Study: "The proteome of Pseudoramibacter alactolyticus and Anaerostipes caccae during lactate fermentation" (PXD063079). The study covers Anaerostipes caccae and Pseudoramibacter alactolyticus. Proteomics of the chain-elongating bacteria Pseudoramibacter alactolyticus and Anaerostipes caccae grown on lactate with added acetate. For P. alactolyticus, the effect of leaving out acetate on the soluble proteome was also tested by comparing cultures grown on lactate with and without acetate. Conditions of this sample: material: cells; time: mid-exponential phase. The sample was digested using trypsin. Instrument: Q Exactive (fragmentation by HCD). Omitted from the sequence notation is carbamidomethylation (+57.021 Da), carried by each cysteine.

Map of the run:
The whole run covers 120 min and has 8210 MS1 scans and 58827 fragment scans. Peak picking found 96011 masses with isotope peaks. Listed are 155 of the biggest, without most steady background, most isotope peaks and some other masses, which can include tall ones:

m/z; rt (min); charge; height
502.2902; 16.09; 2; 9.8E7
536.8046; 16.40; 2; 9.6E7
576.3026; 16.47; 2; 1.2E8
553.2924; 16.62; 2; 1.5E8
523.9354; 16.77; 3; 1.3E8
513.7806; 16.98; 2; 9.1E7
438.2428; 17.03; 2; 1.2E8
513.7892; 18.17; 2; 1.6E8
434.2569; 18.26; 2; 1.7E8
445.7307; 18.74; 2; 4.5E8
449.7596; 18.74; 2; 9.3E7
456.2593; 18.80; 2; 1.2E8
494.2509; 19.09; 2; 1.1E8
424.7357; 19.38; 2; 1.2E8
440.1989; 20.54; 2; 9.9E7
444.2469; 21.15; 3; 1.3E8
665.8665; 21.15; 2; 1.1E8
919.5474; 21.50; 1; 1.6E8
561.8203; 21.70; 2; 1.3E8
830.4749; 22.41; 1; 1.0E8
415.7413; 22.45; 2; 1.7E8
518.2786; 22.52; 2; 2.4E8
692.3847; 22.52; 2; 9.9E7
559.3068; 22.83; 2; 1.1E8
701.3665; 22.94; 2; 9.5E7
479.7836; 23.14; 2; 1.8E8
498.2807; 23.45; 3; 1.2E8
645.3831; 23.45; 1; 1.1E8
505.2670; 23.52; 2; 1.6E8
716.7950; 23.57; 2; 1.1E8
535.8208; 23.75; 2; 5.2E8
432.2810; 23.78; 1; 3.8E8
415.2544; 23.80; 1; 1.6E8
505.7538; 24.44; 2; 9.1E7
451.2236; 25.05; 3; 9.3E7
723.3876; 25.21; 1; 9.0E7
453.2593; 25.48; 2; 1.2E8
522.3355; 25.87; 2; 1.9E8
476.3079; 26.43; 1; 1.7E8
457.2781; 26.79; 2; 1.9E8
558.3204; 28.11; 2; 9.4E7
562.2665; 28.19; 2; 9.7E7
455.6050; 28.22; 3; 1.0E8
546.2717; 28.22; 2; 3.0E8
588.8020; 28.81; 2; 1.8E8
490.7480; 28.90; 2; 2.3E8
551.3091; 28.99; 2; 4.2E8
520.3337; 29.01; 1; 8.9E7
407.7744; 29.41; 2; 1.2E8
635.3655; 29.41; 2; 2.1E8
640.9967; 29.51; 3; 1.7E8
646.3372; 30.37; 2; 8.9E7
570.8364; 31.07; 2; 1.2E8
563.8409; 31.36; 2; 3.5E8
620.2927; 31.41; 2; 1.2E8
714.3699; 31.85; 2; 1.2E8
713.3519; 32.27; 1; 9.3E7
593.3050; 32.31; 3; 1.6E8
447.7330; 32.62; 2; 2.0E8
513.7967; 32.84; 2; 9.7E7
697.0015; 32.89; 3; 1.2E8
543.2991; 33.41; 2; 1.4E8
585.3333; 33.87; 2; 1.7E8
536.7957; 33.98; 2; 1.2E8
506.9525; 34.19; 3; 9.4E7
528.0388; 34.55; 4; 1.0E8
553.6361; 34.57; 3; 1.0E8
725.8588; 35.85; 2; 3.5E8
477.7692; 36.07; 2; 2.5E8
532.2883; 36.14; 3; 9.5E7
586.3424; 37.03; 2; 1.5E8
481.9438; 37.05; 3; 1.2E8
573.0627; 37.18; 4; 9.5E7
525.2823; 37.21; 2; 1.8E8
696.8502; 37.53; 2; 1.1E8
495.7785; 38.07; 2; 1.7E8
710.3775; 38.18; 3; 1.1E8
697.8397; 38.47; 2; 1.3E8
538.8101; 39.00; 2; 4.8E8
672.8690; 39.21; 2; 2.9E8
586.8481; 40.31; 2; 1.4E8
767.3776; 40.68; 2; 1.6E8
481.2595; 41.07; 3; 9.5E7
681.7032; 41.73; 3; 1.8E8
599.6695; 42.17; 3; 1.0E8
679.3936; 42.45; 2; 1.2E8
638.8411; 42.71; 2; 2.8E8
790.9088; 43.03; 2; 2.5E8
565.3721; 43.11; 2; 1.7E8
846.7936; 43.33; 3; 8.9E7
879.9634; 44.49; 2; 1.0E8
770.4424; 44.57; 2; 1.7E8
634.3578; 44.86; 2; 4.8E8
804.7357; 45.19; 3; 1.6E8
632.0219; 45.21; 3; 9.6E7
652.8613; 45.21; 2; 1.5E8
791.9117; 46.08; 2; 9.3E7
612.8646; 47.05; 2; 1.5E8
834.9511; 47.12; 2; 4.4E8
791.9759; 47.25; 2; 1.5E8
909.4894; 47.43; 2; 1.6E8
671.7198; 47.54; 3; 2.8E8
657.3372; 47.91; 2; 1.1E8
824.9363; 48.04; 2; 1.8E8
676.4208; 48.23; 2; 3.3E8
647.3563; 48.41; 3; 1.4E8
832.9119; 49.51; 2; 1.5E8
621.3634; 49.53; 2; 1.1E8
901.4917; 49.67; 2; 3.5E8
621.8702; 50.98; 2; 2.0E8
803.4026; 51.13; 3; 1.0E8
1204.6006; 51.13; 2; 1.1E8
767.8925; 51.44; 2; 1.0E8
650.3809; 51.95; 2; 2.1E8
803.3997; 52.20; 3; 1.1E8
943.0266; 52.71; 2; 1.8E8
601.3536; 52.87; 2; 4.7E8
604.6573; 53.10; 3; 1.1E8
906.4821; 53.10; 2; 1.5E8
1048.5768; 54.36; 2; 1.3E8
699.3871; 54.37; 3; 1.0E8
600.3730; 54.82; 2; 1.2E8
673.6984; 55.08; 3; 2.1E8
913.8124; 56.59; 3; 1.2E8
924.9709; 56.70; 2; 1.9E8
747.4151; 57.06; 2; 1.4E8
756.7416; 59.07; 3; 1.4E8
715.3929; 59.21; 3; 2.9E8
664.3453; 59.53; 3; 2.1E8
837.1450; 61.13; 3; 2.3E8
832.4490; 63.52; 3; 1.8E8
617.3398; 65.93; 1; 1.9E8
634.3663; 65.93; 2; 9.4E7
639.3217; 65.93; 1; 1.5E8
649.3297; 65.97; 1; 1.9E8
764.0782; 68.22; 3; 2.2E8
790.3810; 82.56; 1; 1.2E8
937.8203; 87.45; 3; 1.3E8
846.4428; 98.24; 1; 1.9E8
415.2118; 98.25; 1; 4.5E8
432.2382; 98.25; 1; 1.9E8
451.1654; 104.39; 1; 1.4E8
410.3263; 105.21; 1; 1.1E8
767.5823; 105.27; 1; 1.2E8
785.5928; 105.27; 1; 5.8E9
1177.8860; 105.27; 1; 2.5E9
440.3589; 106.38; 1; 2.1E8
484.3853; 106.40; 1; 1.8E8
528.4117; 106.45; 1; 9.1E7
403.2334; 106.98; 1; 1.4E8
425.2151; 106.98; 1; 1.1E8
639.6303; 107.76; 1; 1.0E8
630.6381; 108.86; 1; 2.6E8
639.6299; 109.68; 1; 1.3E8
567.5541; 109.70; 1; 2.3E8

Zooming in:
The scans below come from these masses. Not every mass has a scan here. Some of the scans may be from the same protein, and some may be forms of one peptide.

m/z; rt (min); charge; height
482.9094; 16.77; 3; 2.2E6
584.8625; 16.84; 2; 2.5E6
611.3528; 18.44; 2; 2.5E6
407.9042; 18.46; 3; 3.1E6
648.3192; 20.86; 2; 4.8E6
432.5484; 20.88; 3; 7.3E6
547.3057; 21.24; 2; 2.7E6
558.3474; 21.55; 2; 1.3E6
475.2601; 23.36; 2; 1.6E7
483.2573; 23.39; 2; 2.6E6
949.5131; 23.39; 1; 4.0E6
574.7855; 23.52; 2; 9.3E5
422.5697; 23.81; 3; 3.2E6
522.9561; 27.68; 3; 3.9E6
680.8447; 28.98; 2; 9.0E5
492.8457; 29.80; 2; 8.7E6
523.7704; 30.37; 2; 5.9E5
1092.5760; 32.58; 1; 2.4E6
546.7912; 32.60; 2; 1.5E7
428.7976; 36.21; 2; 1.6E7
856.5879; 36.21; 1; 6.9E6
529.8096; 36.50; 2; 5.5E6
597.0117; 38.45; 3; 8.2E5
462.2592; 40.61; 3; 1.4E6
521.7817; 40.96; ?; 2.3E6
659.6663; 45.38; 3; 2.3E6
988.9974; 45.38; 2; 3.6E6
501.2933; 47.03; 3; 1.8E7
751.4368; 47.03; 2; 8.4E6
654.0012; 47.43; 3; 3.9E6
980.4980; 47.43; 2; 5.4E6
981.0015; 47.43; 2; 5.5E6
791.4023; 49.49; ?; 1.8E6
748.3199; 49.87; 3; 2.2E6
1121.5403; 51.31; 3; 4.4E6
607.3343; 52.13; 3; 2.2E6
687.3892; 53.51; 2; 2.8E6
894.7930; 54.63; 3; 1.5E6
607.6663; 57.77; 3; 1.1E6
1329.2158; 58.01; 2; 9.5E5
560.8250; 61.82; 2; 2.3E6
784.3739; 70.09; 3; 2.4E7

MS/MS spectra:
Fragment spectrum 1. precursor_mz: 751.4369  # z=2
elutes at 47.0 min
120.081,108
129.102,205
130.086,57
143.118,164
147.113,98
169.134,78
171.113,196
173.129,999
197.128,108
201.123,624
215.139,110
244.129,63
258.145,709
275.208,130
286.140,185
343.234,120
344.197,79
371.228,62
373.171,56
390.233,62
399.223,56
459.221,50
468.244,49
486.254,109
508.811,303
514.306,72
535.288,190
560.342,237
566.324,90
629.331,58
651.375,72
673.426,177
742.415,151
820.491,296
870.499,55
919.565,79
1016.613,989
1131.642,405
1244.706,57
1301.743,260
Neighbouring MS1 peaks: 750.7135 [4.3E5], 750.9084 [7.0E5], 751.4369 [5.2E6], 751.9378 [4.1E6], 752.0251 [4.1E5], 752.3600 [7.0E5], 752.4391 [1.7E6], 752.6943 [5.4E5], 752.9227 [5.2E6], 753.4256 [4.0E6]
Matched peaks: 147.113: y1 +K, 275.208: y2 +K, 390.233: y3 +D, 560.342: y5 +GI, 673.426: y6 +L, 820.491: y7 +F, 919.565: y8 +V, 1016.613: y9 +P, 508.811: y9 2+, 1131.642: y10 +D, 566.324: y10 2+, 1301.743: y12 +GL, 651.375: y12 2+, 201.123: b2 +SL, 258.145: b3 +G, 371.228: b4 +L, 486.254: b5 +D, 129.102: y1-H2O, 130.086: y1-NH3, 468.244: b5-H2O, 173.129: a2, 343.234: a4, 143.118: int(LG-CO), 169.134: int(PV-CO), 171.113: int(LG), 197.128: int(PV), 244.129: int(DK), 286.140: int(GLD), 344.197: int(PVF), 399.223: int(LGLD), 459.221: int(DPVF), 514.306: int(PVFLG), 120.081: imm F
Candidate peptides: {"SLGLDPVFLGIDKK": "99%"}

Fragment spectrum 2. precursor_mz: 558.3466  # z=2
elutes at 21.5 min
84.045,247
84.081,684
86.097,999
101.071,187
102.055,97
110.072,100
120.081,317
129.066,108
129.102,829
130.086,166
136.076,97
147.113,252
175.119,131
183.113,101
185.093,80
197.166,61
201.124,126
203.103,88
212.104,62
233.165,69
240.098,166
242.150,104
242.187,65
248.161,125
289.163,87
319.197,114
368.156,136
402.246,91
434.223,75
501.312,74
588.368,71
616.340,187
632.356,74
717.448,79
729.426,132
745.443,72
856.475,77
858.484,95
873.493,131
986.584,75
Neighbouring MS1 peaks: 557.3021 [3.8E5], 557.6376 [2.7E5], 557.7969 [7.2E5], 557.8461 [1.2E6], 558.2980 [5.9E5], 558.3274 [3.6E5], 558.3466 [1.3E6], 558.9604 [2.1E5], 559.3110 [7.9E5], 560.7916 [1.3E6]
Matched peaks: nothing assigned
Candidate peptides: no confident match

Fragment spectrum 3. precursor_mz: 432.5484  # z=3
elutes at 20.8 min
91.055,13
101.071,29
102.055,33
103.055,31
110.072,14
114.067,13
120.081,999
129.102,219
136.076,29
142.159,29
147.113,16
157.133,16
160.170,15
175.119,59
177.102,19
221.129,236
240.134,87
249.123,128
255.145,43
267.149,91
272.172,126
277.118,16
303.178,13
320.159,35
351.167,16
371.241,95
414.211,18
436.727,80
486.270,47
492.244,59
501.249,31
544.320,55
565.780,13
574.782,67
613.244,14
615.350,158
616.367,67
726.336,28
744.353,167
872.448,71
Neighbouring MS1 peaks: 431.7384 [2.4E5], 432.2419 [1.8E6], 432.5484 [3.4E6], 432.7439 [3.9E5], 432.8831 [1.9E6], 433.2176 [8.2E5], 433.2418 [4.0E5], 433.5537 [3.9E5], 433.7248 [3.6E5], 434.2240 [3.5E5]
Matched peaks: 175.119: y1 +R, 272.172: y2 +P, 371.241: y3 +V, 486.270: y4 +D, 744.353: y6 +EE, 872.448: y7 +K, 436.727: y7 2+, 501.249: y8 2+ +E, 574.782: y9 2+ +F, 255.145: y2-NH3, 726.336: y6-H2O, 492.244: y8-H2O 2+, 565.780: y9-H2O 2+, 267.149: a2, 249.123: int(FE-CO), 277.118: int(FE), 102.055: imm E, 120.081: imm F
Candidate peptides: {"FFEKEEDVPR": "99%"}

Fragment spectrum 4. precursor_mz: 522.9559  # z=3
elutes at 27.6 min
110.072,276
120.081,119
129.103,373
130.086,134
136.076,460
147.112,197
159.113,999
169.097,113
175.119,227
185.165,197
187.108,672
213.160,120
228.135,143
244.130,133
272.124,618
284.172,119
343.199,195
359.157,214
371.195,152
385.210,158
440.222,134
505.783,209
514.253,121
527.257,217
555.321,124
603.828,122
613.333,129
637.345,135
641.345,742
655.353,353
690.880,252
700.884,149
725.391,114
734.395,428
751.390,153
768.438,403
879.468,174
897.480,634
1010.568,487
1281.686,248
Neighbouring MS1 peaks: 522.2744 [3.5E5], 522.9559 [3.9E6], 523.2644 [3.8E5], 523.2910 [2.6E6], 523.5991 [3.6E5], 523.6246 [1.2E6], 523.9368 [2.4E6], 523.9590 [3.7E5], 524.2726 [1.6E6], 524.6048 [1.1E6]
Matched peaks: 147.112: y1 +K, 284.172: y2 +H, 527.257: y4 +EN, 655.353: y5 +K, 768.438: y6 +I, 897.480: y7 +E, 1010.568: y8 +I, 505.783: y8 2+, 555.321: y9 2+ +V, 1281.686: y11 +GD, 641.345: y11 2+, 690.880: y12 2+ +V, 734.395: y13 2+ +S, 187.108: b2 +VS, 343.199: b4 +VG, 129.103: y1-H2O, 130.086: y1-NH3, 637.345: y5-H2O, 879.468: y7-H2O, 603.828: y10-H2O 2+, 725.391: y13-H2O 2+, 169.097: b2-H2O, 159.113: a2, 185.165: int(VI-CO), 213.160: int(VI), 244.130: int(SVG), 272.124: int(VGD), 359.157: int(SVGD), 371.195: int(VGDV), 385.210: int(GDVI), 110.072: imm H
Candidate peptides: {"VSVGDVIEIKENHK": "99%"}

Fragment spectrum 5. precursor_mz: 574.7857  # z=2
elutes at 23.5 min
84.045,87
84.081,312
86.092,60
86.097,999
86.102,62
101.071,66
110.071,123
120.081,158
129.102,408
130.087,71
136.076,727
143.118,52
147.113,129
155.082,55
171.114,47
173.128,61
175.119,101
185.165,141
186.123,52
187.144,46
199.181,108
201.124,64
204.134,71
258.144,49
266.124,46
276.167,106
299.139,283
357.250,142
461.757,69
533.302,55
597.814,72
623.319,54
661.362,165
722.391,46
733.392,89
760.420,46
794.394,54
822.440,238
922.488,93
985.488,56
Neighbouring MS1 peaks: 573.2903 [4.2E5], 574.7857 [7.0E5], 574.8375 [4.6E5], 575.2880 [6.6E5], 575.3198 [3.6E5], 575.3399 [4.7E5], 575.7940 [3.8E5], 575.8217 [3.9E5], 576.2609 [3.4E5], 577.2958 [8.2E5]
Matched peaks: 147.113: y1 +K, 357.250: y3 +PL, 822.440: y8, 985.488: y9 +Y, 129.102: y1-H2O, 130.087: y1-NH3, 661.362: y6-NH3, 299.139: a2, 84.081: imm K-NH3, 86.097: imm L/I, 136.076: imm Y
Candidate peptides: {"YYGSYSAPLK": "85%"}

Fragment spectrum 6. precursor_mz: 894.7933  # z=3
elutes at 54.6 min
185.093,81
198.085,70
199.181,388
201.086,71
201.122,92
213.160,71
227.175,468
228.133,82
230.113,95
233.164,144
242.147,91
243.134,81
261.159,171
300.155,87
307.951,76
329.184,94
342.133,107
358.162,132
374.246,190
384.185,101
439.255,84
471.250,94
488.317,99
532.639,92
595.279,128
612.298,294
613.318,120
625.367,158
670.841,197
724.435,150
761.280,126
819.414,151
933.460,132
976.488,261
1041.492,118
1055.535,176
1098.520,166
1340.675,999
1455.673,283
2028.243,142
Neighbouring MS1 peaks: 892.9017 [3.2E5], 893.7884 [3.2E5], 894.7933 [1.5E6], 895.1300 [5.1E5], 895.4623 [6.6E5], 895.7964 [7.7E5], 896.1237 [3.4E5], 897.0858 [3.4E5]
Matched peaks: 488.317: y4, 625.367: y5 +H, 724.435: y6 +V, 1055.535: y9 +SED, 1340.675: y12 +PST, 670.841: y12 2+, 1455.673: y13 +D, 976.488: y18 2+, 1098.520: y20 2+ +DE, 227.175: b2 +LL, 374.246: b3 +F, 613.318: y11-H2O 2+, 199.181: a2, 185.093: int(PS), 228.133: int(NL), 233.164: int(LF-CO), 261.159: int(LF), 342.133: int(DEP), 358.162: int(LDE), 384.185: int(PTAN), 612.298: int(PTANLD)
Candidate peptides: {"LLFLDEPTANLDPSTSEDVHDIIK": "90%"}

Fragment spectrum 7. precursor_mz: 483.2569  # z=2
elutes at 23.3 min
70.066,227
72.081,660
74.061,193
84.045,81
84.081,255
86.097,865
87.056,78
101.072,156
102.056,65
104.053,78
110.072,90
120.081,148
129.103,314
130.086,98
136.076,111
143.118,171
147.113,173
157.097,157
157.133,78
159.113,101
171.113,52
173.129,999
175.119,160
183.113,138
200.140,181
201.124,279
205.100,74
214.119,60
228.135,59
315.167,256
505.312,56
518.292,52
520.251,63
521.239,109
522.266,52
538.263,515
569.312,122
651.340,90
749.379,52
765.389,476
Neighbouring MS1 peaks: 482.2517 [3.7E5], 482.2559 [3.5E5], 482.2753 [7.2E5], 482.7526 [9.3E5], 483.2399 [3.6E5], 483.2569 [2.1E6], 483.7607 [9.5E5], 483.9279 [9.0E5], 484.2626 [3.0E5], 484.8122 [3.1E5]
Matched peaks: 175.119: y1 +R, 538.263: y4 +P(ox)SY, 765.389: y6 +NI, 201.124: b2 +TV, 315.167: b3 +N, 520.251: y4-H2O, 521.239: y4-NH3, 183.113: b2-H2O, 74.061: a1, 173.129: a2, 200.140: int(NI-CO), 214.119: int(VN), 228.135: int(NI), 70.066: imm P, 72.081: imm V, 86.097: imm L/I, 87.056: imm N, 136.076: imm Y
Candidate peptides: {"TVNIP(ox)SYR": "65%"}

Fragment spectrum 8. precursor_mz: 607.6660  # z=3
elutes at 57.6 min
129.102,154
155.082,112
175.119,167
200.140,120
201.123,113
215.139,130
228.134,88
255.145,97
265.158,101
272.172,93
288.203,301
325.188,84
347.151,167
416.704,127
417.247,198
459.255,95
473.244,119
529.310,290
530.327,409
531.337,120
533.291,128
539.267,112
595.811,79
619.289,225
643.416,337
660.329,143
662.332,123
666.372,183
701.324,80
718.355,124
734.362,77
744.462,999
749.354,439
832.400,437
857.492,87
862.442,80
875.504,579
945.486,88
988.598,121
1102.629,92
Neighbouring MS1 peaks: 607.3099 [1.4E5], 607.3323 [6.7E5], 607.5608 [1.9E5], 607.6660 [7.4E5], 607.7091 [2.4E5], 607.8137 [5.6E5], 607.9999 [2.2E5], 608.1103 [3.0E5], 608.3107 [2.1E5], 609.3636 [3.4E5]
Matched peaks: 175.119: y1 +R, 288.203: y2 +L, 417.247: y3 +E, 530.327: y4 +L, 643.416: y5 +L, 744.462: y6 +T, 875.504: y7 +M, 988.598: y8 +L, 1102.629: y9 +N, 619.289: b6, 718.355: b7 +V, 832.400: b8 +N, 416.704: b8 2+, 945.486: b9 +L, 473.244: b9 2+, 857.492: y7-H2O, 701.324: b7-NH3, 200.140: int(NL-CO), 215.139: int(TL), 228.134: int(NL)
Candidate peptides: {"M(ox)KGQTGVNLMTLLELR isolated at M+1": "99%"}

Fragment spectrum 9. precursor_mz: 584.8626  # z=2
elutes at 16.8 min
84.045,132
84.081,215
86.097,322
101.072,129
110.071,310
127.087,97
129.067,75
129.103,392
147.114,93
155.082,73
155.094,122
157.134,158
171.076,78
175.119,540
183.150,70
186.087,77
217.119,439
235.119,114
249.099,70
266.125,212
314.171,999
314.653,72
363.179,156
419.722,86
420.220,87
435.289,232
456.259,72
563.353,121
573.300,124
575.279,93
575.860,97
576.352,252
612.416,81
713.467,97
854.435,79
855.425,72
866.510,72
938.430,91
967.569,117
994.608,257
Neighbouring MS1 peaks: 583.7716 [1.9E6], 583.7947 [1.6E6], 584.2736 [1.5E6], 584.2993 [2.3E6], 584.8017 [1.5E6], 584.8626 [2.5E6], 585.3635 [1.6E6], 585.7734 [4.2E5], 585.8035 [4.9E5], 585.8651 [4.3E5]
Matched peaks: 175.119: y1 +R, 612.416: y5, 713.467: y6 +T, 435.289: y7 2+ +R, 456.259: b4, 866.510: b8, 994.608: b9 +K, 967.569: y8-NH3, 157.134: a2, 575.860: parent-H2O 2+, 576.352: parent-NH3 2+, 84.081: imm K-NH3, 86.097: imm L/I
Candidate peptides: {"AIDRTPVLKR": "99%"}

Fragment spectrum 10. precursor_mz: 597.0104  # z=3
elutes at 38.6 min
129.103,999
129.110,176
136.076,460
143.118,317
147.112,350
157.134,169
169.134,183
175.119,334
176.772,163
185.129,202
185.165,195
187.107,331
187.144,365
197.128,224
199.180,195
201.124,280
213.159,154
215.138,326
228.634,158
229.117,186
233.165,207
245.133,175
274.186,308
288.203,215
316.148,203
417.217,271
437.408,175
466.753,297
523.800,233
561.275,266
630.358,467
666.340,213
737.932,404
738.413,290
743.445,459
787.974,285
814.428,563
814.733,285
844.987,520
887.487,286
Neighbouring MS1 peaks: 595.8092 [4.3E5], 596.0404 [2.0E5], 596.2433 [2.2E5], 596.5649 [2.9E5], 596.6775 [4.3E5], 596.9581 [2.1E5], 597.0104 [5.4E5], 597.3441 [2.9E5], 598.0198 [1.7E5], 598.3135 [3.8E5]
Matched peaks: 175.119: y1 +R, 274.186: y2 +V, 630.358: y5 +NIE, 743.445: y6 +L, 737.932: y12 2+, 844.987: y14 2+ +DV, 417.217: b7 2+, 466.753: b8 2+ +V, 187.107: a2
Candidate peptides: {"VDVHRPEVLLNIEVR isolated at M+1": "99%"}

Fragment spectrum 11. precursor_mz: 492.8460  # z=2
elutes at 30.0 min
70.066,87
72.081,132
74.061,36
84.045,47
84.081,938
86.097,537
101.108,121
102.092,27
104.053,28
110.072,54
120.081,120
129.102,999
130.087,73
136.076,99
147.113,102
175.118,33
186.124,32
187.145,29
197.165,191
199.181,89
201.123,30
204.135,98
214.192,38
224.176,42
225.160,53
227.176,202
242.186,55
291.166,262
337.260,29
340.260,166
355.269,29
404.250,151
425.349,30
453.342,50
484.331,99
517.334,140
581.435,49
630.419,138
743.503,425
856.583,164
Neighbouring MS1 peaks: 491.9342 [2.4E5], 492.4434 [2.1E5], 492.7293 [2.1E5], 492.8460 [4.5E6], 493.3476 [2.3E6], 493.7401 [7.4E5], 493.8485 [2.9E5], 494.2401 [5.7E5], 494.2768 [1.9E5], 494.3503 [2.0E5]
Matched peaks: 147.113: y1 +K, 204.135: y2 +G, 291.166: y3 +S, 404.250: y4 +I, 517.334: y5 +I, 630.419: y6 +L, 743.503: y7 +L, 856.583: y8 +I, 242.186: b2 +KI, 355.269: b3 +L, 581.435: b5 +LI, 129.102: y1-H2O, 130.087: y1-NH3, 186.124: y2-H2O, 224.176: b2-H2O, 225.160: b2-NH3, 337.260: b3-H2O, 101.108: a1, 214.192: a2, 484.331: parent-NH3 2+, 199.181: int(IL-CO), 201.123: int(IS), 227.176: int(IL), 340.260: int(ILL), 453.342: int(ILLI), 84.081: imm K-NH3, 86.097: imm L/I
Candidate peptides: {"KILLIISGK": "99%"}

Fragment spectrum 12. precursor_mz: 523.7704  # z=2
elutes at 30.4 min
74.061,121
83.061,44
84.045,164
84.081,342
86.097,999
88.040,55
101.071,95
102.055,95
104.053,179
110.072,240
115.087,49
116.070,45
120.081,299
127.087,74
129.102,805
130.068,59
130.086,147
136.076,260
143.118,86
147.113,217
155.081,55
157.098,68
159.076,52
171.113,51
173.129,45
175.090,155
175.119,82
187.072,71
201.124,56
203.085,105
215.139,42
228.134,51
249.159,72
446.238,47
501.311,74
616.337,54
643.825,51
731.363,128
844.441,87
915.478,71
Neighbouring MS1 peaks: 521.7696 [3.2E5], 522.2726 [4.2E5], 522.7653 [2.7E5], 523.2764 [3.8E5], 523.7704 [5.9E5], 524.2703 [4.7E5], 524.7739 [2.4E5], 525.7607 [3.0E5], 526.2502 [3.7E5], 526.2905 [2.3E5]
Matched peaks: 175.119: y1 +R, 501.311: y4 +VNI, 616.337: y5 +D, 731.363: y6 +D, 844.441: y7 +L, 915.478: y8 +A, 203.085: b2 +MA, 175.090: a2, 86.097: imm L/I, 88.040: imm D, 104.053: imm M
Candidate peptides: {"MALDDVNIR": "99%"}

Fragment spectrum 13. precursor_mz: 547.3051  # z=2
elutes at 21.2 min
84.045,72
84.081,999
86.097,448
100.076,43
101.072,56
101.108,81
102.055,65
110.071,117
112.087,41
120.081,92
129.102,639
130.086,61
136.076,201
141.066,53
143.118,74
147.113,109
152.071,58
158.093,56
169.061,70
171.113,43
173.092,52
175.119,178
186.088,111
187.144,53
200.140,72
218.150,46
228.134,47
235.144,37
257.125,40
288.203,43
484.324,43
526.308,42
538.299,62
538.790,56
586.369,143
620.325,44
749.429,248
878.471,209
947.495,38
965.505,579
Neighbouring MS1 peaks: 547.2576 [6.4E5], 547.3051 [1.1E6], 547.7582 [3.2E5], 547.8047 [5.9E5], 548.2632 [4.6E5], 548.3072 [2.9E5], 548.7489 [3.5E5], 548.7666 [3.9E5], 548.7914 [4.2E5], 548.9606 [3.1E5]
Matched peaks: 175.119: y1 +R, 288.203: y2 +L, 586.369: y5 +GLQ, 749.429: y6 +Y, 878.471: y7 +E, 965.505: y8 +S, 158.093: y1-NH3, 947.495: y8-H2O, 101.108: a1, 538.299: parent-H2O 2+, 538.790: parent-NH3 2+, 143.118: int(GL-CO), 171.113: int(GL), 84.045: imm E-H2O, 84.081: imm K-NH3, 86.097: imm L/I, 101.072: imm Q, 102.055: imm E, 112.087: imm R-NH3, 136.076: imm Y
Candidate peptides: {"KSEYGLQLR": "99%"}

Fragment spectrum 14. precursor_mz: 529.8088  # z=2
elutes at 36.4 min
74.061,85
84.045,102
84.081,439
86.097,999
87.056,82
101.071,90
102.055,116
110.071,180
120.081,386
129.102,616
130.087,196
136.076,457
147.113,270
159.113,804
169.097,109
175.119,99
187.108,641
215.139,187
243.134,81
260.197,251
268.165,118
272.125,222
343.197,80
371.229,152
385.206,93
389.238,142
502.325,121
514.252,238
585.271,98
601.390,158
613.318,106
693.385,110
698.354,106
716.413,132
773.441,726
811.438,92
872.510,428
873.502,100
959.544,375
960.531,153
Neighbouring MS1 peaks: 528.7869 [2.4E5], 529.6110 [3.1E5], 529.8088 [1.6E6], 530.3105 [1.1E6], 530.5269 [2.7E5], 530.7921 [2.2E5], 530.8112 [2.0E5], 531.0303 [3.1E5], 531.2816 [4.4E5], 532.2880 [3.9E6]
Against scan 4, the neutral mass is about 508.24 Da lighter. Shared peaks include that scan's b2, b4 and y1. Shifted by that mass: scan 4's y6 to 260.197 (y2 here), y7 to 389.238 (y3 here), y8 to 502.325 (y4 here), y11 to 773.441 (y7 here).
Matched peaks: 147.113: y1 +K, 260.197: y2 +I, 389.238: y3 +E, 502.325: y4 +I, 601.390: y5 +V, 716.413: y6 +D, 773.441: y7 +G, 872.510: y8 +V, 959.544: y9 +S, 187.108: b2 +VS, 343.197: b4 +VG, 129.102: y1-H2O, 130.087: y1-NH3, 371.229: y3-H2O, 169.097: b2-H2O, 268.165: b3-H2O, 159.113: a2, 215.139: int(IE-CO), 243.134: int(IE), 272.125: int(VGD), 385.206: int(GDVI), 84.045: imm E-H2O, 84.081: imm K-NH3, 86.097: imm L/I, 102.055: imm E
Candidate peptides: {"VSVGDVIEIK": "99%"}

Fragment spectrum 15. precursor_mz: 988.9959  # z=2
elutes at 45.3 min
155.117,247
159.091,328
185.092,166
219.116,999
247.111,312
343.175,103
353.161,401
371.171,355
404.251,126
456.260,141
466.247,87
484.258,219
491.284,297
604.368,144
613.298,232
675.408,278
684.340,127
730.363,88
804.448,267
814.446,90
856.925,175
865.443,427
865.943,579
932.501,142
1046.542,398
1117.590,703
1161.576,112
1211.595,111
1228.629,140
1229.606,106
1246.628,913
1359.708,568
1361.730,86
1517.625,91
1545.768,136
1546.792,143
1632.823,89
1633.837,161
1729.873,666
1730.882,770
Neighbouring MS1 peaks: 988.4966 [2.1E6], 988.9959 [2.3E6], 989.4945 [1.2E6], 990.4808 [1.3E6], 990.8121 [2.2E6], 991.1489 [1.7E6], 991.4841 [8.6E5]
Matched peaks: 404.251: y4, 491.284: y5 +S, 604.368: y6 +L, 675.408: y7 +A, 804.448: y8 +E, 932.501: y9 +Q, 1046.542: y10 +N, 1117.590: y11 +A, 1246.628: y12 +E, 1359.708: y13 +L, 1545.768: y14 +W, 1632.823: y15 +S, 1729.873: y16 +P, 865.443: y16 2+, 247.111: b2 +M(ox)V, 730.363: b6, 1228.629: y12-H2O, 1229.606: y12-NH3, 856.925: y16-NH3 2+, 219.116: a2, 185.092: int(PS), 353.161: int(PSW-H2O), 371.171: int(PSW), 484.258: int(PSWL), 613.298: int(PSWLE), 684.340: int(PSWLEA), 159.091: imm W, 865.943: y16 2+ isotope, 1633.837: y15 isotope, 1730.882: y16 isotope
Candidate peptides: {"M(ox)VPSWLEANQEALSGTVK isolated at M+1": "99%"}

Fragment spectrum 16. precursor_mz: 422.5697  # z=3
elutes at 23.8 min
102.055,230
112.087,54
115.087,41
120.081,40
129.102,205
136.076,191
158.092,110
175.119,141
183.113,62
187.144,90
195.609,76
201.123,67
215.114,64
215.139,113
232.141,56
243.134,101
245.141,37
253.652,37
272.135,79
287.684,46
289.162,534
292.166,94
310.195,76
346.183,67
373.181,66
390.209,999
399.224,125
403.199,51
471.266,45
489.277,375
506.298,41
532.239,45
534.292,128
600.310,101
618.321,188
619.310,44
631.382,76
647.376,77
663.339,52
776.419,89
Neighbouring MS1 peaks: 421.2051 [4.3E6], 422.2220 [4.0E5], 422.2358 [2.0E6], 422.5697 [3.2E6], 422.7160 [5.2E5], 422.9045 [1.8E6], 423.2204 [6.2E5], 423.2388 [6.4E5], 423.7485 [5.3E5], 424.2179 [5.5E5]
Matched peaks: 175.119: y1 +R, 232.141: y2 +G, 289.162: y3 +G, 390.209: y4 +T, 195.609: y4 2+, 489.277: y5 +V, 245.141: y5 2+, 618.321: y6 +E, 292.166: b2 +YK, 534.292: b4 +EI, 647.376: b5 +L, 776.419: b6 +E, 158.092: y1-NH3, 215.114: y2-NH3, 272.135: y3-NH3, 373.181: y4-NH3, 471.266: y5-H2O, 600.310: y6-H2O, 403.199: b3-H2O, 506.298: a4, 183.113: int(VT-H2O), 201.123: int(VT), 215.139: int(EI-CO), 243.134: int(EI), 102.055: imm E, 112.087: imm R-NH3, 136.076: imm Y
Candidate peptides: {"YKEILEVTGGR isolated at M+1": "98%"}

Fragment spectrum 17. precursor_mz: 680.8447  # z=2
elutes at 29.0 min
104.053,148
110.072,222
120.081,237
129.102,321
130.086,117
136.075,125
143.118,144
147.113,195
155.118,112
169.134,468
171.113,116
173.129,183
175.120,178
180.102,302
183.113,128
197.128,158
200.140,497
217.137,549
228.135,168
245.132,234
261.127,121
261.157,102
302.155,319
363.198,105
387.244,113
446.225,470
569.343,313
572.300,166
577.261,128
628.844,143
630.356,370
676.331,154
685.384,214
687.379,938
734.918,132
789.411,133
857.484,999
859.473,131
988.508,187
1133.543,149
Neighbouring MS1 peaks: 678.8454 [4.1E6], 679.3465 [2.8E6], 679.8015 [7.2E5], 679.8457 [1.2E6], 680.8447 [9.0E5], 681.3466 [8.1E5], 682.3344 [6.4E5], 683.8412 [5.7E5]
Matched peaks: 147.113: y1 +K, 446.225: y4 +PSD, 577.261: y5 +M, 676.331: y6 +V, 789.411: y7 +I, 1133.543: y10 +DQT, 228.135: b2 +NL, 129.102: y1-H2O, 130.086: y1-NH3, 200.140: a2, 104.053: imm M
Candidate peptides: {"NLDQTIVMPSDK": "99%"}

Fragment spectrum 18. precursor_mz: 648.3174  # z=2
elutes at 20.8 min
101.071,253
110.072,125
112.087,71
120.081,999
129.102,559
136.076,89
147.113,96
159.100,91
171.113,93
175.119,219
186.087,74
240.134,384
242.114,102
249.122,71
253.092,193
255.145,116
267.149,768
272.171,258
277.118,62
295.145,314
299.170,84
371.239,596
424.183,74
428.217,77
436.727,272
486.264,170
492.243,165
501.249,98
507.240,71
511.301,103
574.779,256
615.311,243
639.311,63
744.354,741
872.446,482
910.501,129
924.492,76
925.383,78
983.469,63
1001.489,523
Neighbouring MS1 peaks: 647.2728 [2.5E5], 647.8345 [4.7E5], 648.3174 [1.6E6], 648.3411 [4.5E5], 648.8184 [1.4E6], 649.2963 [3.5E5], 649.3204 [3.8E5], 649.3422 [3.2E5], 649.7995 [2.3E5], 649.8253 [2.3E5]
The same neutral mass as scan 3, in a different charge state and at about the same time. Shared peaks include that scan's y2, y3, y4, y6, y7, y7 2+, y8 2+ and y9 2+.
Matched peaks: 175.119: y1 +R, 272.171: y2 +P, 371.239: y3 +V, 486.264: y4 +D, 615.311: y5 +E, 744.354: y6 +E, 872.446: y7 +K, 436.727: y7 2+, 1001.489: y8 +E, 501.249: y8 2+, 574.779: y9 2+ +F, 295.145: b2 +FF, 424.183: b3 +E, 925.383: b7, 255.145: y2-NH3, 428.217: y7-NH3 2+, 983.469: y8-H2O, 492.243: y8-H2O 2+, 267.149: a2, 639.311: parent-H2O 2+, 249.122: int(FE-CO), 277.118: int(FE), 112.087: imm R-NH3, 120.081: imm F
Candidate peptides: {"FFEKEEDVPR": "99%"}

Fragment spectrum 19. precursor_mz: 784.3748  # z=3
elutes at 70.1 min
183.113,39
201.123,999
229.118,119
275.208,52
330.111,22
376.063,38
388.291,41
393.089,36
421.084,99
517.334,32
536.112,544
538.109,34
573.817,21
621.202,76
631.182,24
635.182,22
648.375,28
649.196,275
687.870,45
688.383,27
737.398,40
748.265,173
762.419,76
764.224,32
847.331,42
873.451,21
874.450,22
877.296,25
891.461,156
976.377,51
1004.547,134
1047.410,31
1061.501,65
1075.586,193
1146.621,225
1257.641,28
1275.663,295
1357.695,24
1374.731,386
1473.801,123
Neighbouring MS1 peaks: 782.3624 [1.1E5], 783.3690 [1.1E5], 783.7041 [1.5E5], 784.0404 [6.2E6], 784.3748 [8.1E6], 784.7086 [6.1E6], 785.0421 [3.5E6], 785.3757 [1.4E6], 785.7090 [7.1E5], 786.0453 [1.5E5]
Matched peaks: nothing assigned
Candidate peptides: not identified

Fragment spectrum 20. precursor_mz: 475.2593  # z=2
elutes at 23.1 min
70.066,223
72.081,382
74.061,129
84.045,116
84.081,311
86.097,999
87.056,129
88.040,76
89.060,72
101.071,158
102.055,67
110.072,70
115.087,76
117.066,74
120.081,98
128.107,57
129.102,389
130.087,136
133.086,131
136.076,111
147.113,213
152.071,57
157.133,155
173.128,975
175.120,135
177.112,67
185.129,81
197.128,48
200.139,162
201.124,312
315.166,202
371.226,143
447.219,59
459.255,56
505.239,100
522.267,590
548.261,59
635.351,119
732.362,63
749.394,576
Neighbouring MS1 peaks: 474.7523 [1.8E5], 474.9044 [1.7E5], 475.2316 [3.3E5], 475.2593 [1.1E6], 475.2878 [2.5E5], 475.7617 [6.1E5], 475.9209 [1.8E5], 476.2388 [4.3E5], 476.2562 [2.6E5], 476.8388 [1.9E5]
Matched peaks: 175.120: y1 +R, 522.267: y4 +PSY, 635.351: y5 +I, 749.394: y6 +N, 201.124: b2 +TV, 315.166: b3 +N, 505.239: y4-NH3, 732.362: y6-NH3, 74.061: a1, 173.128: a2, 70.066: imm P, 72.081: imm V, 86.097: imm L/I, 87.056: imm N, 136.076: imm Y
Candidate peptides: {"TVNIPSYR": "99%"}

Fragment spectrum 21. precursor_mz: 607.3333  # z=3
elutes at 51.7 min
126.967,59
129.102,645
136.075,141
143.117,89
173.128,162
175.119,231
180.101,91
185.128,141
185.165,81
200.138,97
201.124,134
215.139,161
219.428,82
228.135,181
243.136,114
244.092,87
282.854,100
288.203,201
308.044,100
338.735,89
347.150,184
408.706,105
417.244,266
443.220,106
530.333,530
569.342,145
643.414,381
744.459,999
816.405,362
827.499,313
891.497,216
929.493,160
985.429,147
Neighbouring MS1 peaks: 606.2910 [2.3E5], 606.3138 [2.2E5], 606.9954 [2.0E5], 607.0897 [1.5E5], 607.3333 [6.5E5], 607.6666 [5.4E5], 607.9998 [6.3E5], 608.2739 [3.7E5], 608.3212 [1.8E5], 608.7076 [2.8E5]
Matched peaks: 175.119: y1 +R, 288.203: y2 +L, 417.244: y3 +E, 530.333: y4 +L, 643.414: y5 +L, 744.459: y6 +T, 891.497: y7 +M(ox), 816.405: b8, 408.706: b8 2+, 929.493: b9 +L, 827.499: y7-CH4SO, 200.138: int(NL-CO), 215.139: int(TL), 228.135: int(NL), 243.136: int(LE)
Candidate peptides: {"MKGQTGVNLM(ox)TLLELR": "98%"}

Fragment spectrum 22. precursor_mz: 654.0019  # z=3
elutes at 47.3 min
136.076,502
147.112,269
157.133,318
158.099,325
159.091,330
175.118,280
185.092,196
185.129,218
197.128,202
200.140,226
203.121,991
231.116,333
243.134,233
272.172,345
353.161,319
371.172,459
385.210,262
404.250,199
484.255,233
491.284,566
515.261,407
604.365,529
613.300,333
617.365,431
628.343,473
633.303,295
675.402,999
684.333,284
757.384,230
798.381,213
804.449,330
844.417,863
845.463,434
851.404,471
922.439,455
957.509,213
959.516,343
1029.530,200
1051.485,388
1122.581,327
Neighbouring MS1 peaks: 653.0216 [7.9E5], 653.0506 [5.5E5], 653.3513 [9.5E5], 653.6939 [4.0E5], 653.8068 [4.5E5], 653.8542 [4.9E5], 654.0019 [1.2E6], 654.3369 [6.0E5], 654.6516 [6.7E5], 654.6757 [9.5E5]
Matched peaks: 147.112: y1 +K, 404.250: y4 +GTV, 491.284: y5 +S, 604.365: y6 +L, 675.402: y7 +A, 804.449: y8 +E, 231.116: b2 +MV, 1029.530: y10-NH3, 515.261: y10-NH3 2+, 203.121: a2, 353.161: int(PSW-H2O), 371.172: int(PSW), 484.255: int(PSWL), 613.300: int(PSWLE), 684.333: int(PSWLEA), 159.091: imm W
Candidate peptides: {"MVPSWLEANQEALSGTVK": "90%"}

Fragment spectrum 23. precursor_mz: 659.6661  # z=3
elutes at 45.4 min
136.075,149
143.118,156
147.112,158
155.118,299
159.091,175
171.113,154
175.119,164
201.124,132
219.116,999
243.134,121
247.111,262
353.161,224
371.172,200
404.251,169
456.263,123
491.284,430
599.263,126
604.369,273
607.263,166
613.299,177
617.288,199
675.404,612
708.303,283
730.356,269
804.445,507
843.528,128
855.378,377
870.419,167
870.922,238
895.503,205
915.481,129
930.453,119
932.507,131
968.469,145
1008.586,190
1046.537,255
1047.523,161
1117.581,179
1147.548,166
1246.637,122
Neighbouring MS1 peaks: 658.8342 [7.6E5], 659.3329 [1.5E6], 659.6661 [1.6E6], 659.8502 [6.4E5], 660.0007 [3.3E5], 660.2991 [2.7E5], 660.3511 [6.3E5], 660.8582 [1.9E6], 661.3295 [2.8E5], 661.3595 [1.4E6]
Matched peaks: 147.112: y1 +K, 404.251: y4 +GTV, 491.284: y5 +S, 604.369: y6 +L, 675.404: y7 +A, 804.445: y8 +E, 932.507: y9 +Q, 1046.537: y10 +N, 1117.581: y11 +A, 1246.637: y12 +E, 247.111: b2 +M(ox)V, 730.356: b6, 930.453: b8 +EA, 915.481: y9-NH3, 599.263: b5-H2O, 219.116: a2, 201.124: int(LS), 243.134: int(LE), 353.161: int(PSW-H2O), 371.172: int(PSW), 613.299: int(PSWLE), 159.091: imm W
Candidate peptides: {"M(ox)VPSWLEANQEALSGTVK isolated at M+1": "98%"}

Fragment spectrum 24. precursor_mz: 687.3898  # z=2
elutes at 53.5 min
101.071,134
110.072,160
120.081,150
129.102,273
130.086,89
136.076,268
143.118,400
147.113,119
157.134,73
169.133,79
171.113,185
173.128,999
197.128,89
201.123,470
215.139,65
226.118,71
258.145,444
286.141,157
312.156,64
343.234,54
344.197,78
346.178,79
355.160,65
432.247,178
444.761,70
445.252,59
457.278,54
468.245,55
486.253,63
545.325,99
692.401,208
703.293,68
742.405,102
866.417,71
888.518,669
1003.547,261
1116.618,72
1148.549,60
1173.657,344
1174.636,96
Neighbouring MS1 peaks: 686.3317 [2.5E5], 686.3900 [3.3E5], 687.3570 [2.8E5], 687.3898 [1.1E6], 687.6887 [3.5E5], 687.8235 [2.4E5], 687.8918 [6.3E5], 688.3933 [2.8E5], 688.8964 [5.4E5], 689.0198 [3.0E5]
Against scan 1, this peptide measures about 128.09 Da lighter. Shared peaks include scan 1's b2, b3, b5 and y1. Moved by the same mass, divided by the ion's charge: scan 1's y5 to 432.247 (y4 here), y6 to 545.325 (y5 here), y7 to 692.401 (y6 here), y9 to 888.518 (y8 here), y9 2+ to 444.761 (y8 2+ here).
Matched peaks: 147.113: y1 +K, 432.247: y4 +GID, 545.325: y5 +L, 692.401: y6 +F, 888.518: y8 +PV, 444.761: y8 2+, 1003.547: y9 +D, 1116.618: y10 +L, 1173.657: y11 +G, 201.123: b2 +SL, 258.145: b3 +G, 486.253: b5 +LD, 129.102: y1-H2O, 130.086: y1-NH3, 468.245: b5-H2O, 173.128: a2, 143.118: int(LG-CO), 169.133: int(PV-CO), 171.113: int(LG), 197.128: int(PV), 286.141: int(GLD), 312.156: int(DPV), 344.197: int(PVF), 457.278: int(PVFL), 120.081: imm F
Candidate peptides: {"SLGLDPVFLGIDK": "99%"}

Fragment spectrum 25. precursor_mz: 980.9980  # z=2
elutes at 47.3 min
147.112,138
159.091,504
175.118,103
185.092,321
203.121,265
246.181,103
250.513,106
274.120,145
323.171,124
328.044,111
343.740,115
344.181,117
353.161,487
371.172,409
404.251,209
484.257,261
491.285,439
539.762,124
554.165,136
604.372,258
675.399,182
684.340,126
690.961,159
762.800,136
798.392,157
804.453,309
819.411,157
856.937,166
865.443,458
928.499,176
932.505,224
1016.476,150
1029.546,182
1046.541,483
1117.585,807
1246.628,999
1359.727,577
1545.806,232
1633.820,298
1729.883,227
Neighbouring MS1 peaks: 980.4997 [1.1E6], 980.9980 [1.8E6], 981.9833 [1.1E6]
Matched peaks: 147.112: y1 +K, 246.181: y2 +V, 404.251: y4 +GT, 491.285: y5 +S, 604.372: y6 +L, 675.399: y7 +A, 804.453: y8 +E, 932.505: y9 +Q, 1046.541: y10 +N, 1117.585: y11 +A, 1246.628: y12 +E, 1359.727: y13 +L, 1545.806: y14 +W, 1729.883: y16 +PS, 865.443: y16 2+, 856.937: y16-NH3 2+, 203.121: a2, 185.092: int(PS), 274.120: int(SW), 353.161: int(PSW-H2O), 371.172: int(PSW), 484.257: int(PSWL), 684.340: int(PSWLEA), 159.091: imm W
Candidate peptides: {"MVPSWLEANQEALSGTVK isolated at M+1": "99%"}

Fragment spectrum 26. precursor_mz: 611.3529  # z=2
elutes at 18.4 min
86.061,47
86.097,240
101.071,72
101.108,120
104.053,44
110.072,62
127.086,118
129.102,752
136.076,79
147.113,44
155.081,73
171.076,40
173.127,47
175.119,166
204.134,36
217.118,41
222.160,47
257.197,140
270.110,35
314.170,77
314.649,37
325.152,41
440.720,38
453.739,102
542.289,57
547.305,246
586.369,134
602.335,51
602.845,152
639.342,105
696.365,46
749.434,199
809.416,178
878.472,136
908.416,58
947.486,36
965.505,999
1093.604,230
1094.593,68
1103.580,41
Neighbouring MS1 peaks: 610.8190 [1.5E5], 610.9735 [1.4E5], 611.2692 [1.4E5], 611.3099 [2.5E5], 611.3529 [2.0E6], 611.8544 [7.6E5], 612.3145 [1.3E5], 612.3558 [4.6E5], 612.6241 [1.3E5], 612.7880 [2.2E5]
Relative to scan 13, this peptide measures about 128.10 Da heavier. Shared peaks include scan 13's y1, y5, y6, y7 and y8.
Matched peaks: 175.119: y1 +R, 586.369: y5, 749.434: y6 +Y, 878.472: y7 +E, 965.505: y8 +S, 1093.604: y9 +K, 547.305: y9 2+, 257.197: b2 +KK, 947.486: y8-H2O, 101.108: a1, 602.845: parent-NH3 2+, 86.097: imm L/I, 101.071: imm Q, 136.076: imm Y
Candidate peptides: {"KKSEYGLQLR": "99%"}

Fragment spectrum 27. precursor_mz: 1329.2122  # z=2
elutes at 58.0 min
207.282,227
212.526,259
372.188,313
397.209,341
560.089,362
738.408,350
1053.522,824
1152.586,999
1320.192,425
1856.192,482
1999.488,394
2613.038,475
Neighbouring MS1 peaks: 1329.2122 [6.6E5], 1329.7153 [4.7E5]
Matched peaks: 397.209: y3 +YSK, 738.408: y6 +VEL, 1053.522: b9, 1152.586: b10 +V, 1320.192: parent-NH3 2+
Candidate peptides: {"ELPAREEIDVPVNETLIVELYSK isolated at M+1": "60%"}

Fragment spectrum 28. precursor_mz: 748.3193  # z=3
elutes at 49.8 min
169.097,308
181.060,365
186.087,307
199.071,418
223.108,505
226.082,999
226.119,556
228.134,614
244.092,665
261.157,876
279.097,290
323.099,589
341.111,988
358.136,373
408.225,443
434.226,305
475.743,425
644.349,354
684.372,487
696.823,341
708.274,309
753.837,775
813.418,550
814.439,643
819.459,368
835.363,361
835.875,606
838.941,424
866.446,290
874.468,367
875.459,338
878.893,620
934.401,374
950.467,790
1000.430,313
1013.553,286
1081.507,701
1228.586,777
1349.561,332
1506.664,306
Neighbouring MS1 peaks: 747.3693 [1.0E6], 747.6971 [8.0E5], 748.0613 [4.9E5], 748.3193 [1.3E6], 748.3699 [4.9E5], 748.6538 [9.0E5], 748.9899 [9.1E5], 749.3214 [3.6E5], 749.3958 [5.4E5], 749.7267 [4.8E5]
Matched peaks: 261.157: y2 +NK, 408.225: y3 +F, 684.372: y5 +YL, 813.418: y6 +E, 950.467: y7 +H, 475.743: y7 2+, 1081.507: y8 +M, 1228.586: y9 +F, 1506.664: y11 +DY, 753.837: y11 2+, 835.363: y12 2+ +Y, 878.893: y13 2+ +S, 1000.430: y15 2+ +DQ, 244.092: b2 +EN, 934.401: y14-NH3 2+, 226.082: b2-H2O, 341.111: b3-H2O, 279.097: int(YD), 358.136: int(NDQ)
Candidate peptides: {"ENDQSYDYFMHEYLFNK": "99%"}

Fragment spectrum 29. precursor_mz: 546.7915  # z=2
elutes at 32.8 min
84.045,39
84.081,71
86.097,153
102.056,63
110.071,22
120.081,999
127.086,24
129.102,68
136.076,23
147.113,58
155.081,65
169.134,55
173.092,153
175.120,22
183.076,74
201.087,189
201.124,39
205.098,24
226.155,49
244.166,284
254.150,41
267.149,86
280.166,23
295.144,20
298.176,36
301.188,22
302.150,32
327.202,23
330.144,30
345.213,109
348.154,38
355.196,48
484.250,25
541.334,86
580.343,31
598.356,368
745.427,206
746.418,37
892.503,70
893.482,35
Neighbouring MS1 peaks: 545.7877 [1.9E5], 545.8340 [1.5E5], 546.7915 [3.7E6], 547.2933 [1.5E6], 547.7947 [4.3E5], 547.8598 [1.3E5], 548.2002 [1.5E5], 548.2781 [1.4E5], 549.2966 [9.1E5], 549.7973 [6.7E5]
Matched peaks: 147.113: y1 +K, 244.166: y2 +P, 345.213: y3 +T, 541.334: y5 +PV, 598.356: y6 +G, 745.427: y7 +F, 892.503: y8 +F, 201.087: b2 +EA, 348.154: b3 +F, 129.102: y1-H2O, 226.155: y2-H2O, 327.202: y3-H2O, 580.343: y6-H2O, 183.076: b2-H2O, 330.144: b3-H2O, 102.056: a1, 173.092: a2, 127.086: int(GP-CO), 155.081: int(GP), 201.124: int(VT), 205.098: int(FG), 254.150: int(GPV), 267.149: int(FF-CO), 280.166: int(PVT-H2O), 295.144: int(FF), 298.176: int(PVT), 302.150: int(FGP), 355.196: int(GPVT), 84.045: imm E-H2O, 84.081: imm K-NH3, 120.081: imm F
Candidate peptides: {"EAFFGPVTPK": "99%"}

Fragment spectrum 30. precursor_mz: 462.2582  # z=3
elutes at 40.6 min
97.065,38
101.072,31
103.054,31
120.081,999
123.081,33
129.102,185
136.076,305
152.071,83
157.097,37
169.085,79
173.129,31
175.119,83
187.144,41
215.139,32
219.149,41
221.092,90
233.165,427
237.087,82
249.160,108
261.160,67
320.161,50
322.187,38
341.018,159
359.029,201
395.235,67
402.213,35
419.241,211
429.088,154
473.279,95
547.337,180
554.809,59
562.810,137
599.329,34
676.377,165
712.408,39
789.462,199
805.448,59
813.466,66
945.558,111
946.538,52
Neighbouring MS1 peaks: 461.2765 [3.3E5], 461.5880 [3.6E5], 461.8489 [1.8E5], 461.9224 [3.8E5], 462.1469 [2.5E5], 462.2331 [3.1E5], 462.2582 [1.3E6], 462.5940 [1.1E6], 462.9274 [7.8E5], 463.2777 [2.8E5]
Matched peaks: nothing assigned
Candidate peptides: no confident match

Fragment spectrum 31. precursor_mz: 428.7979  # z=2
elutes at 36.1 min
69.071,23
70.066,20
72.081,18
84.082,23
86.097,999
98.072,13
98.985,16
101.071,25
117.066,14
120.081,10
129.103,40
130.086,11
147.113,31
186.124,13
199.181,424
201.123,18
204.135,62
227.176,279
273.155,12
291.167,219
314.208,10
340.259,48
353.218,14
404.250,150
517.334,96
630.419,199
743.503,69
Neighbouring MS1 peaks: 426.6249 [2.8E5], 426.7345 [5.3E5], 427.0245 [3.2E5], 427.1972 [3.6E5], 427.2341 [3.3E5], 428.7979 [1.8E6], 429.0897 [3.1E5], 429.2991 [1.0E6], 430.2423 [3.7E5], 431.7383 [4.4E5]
Compared with scan 11, this peptide measures about 128.10 Da lighter. Shared peaks include scan 11's y1, y2, y3, y4, y5, y6 and y7. Moved by the same mass: that scan's b3 to 227.176 (b2 here).
Matched peaks: 147.113: y1 +K, 204.135: y2 +G, 291.167: y3 +S, 404.250: y4 +I, 517.334: y5 +I, 630.419: y6 +L, 743.503: y7 +L, 227.176: b2 +IL, 340.259: b3 +L, 129.103: y1-H2O, 130.086: y1-NH3, 186.124: y2-H2O, 273.155: y3-H2O, 199.181: a2, 201.123: int(IS), 314.208: int(IIS), 84.082: imm K-NH3, 86.097: imm L/I
Candidate peptides: {"ILLIISGK": "99%"}

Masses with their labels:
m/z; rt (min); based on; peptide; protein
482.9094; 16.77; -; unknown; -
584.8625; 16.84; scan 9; AIDRTPVLKR; rpsD
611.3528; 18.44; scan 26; KKSEYGLQLR; rpsD
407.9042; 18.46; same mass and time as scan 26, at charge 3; KKSEYGLQLR; rpsD
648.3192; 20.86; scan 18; FFEKEEDVPR; nagB
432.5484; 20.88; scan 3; FFEKEEDVPR; nagB
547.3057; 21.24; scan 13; KSEYGLQLR; rpsD
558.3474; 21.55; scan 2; unknown; -
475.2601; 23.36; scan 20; TVNIPSYR; rpsD
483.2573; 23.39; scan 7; TVNIP(ox)SYR (uncertain); rpsD, if the peptide is right
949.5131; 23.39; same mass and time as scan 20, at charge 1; TVNIPSYR; rpsD
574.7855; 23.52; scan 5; YYGSYSAPLK; Fibronectin type III domain protein (B0MIZ8)
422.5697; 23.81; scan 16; YKEILEVTGGR isolated at M+1; rpsD
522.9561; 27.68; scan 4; VSVGDVIEIKENHK; rpsD
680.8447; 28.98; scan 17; NLDQTIVMPSDK; Fibronectin type III domain protein (B0MIZ8)
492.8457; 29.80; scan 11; KILLIISGK; nagB
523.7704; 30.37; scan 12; MALDDVNIR; ABC transporter, ATP-binding protein (B0MEV4)
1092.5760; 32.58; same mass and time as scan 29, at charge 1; EAFFGPVTPK; nagB
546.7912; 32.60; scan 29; EAFFGPVTPK; nagB
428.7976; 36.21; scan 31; ILLIISGK; nagB
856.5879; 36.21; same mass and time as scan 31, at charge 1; ILLIISGK; nagB
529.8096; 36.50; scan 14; VSVGDVIEIK; rpsD
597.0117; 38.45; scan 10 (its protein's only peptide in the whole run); VDVHRPEVLLNIEVR isolated at M+1; thiI (rests on one peptide)
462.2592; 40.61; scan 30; unknown; -
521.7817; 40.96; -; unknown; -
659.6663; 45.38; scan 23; M(ox)VPSWLEANQEALSGTVK isolated at M+1; rpsD
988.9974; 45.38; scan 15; M(ox)VPSWLEANQEALSGTVK isolated at M+1; rpsD
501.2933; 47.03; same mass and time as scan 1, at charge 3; SLGLDPVFLGIDKK; rpsD
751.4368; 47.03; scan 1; SLGLDPVFLGIDKK; rpsD
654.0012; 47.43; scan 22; MVPSWLEANQEALSGTVK; rpsD
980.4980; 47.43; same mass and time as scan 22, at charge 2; MVPSWLEANQEALSGTVK; rpsD
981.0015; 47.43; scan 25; MVPSWLEANQEALSGTVK isolated at M+1; rpsD
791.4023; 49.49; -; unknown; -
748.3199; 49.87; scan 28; ENDQSYDYFMHEYLFNK; nagB
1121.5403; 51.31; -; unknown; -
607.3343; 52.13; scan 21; MKGQTGVNLM(ox)TLLELR; rpsD
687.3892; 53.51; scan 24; SLGLDPVFLGIDK; rpsD
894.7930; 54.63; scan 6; LLFLDEPTANLDPSTSEDVHDIIK; ABC transporter, ATP-binding protein (B0MEV4)
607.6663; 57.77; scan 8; M(ox)KGQTGVNLMTLLELR isolated at M+1; rpsD
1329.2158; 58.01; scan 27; ELPAREEIDVPVNETLIVELYSK isolated at M+1 (uncertain); rpsD, if the peptide is right
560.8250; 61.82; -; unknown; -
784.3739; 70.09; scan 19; unknown; -

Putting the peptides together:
- Scans 1, 4, 8, 9, 13, 14, 15, 16, 20, 21, 22, 23, 24, 25 and 26: 11 peptides of Small ribosomal subunit protein uS4 (rpsD, B0MGW3, Anaerostipes caccae). These scans cover residues 2-11, 14-27, 38-47, 73-88, 120-141 and 146-174 of its 197 residues. Scans 7 and 27 may belong here too.
- Scans 3, 11, 18, 28, 29 and 31: 5 peptides of Glucosamine-6-phosphate deaminase (nagB, B0MGE9, Anaerostipes caccae). These scans cover residues 92-108, 185-194, 209-217 and 225-234 of its 262 residues.
- Scans 5 and 17: 2 peptides of Fibronectin type III domain protein (ANACAC_03603, B0MIZ8, Anaerostipes caccae). These scans cover residues 66-77 and 407-416 of its 513 residues.
- Scans 6 and 12: 2 peptides of ABC transporter, ATP-binding protein (ANACAC_02104, B0MEV4, Anaerostipes caccae). These scans cover residues 28-36 and 162-185 of its 290 residues.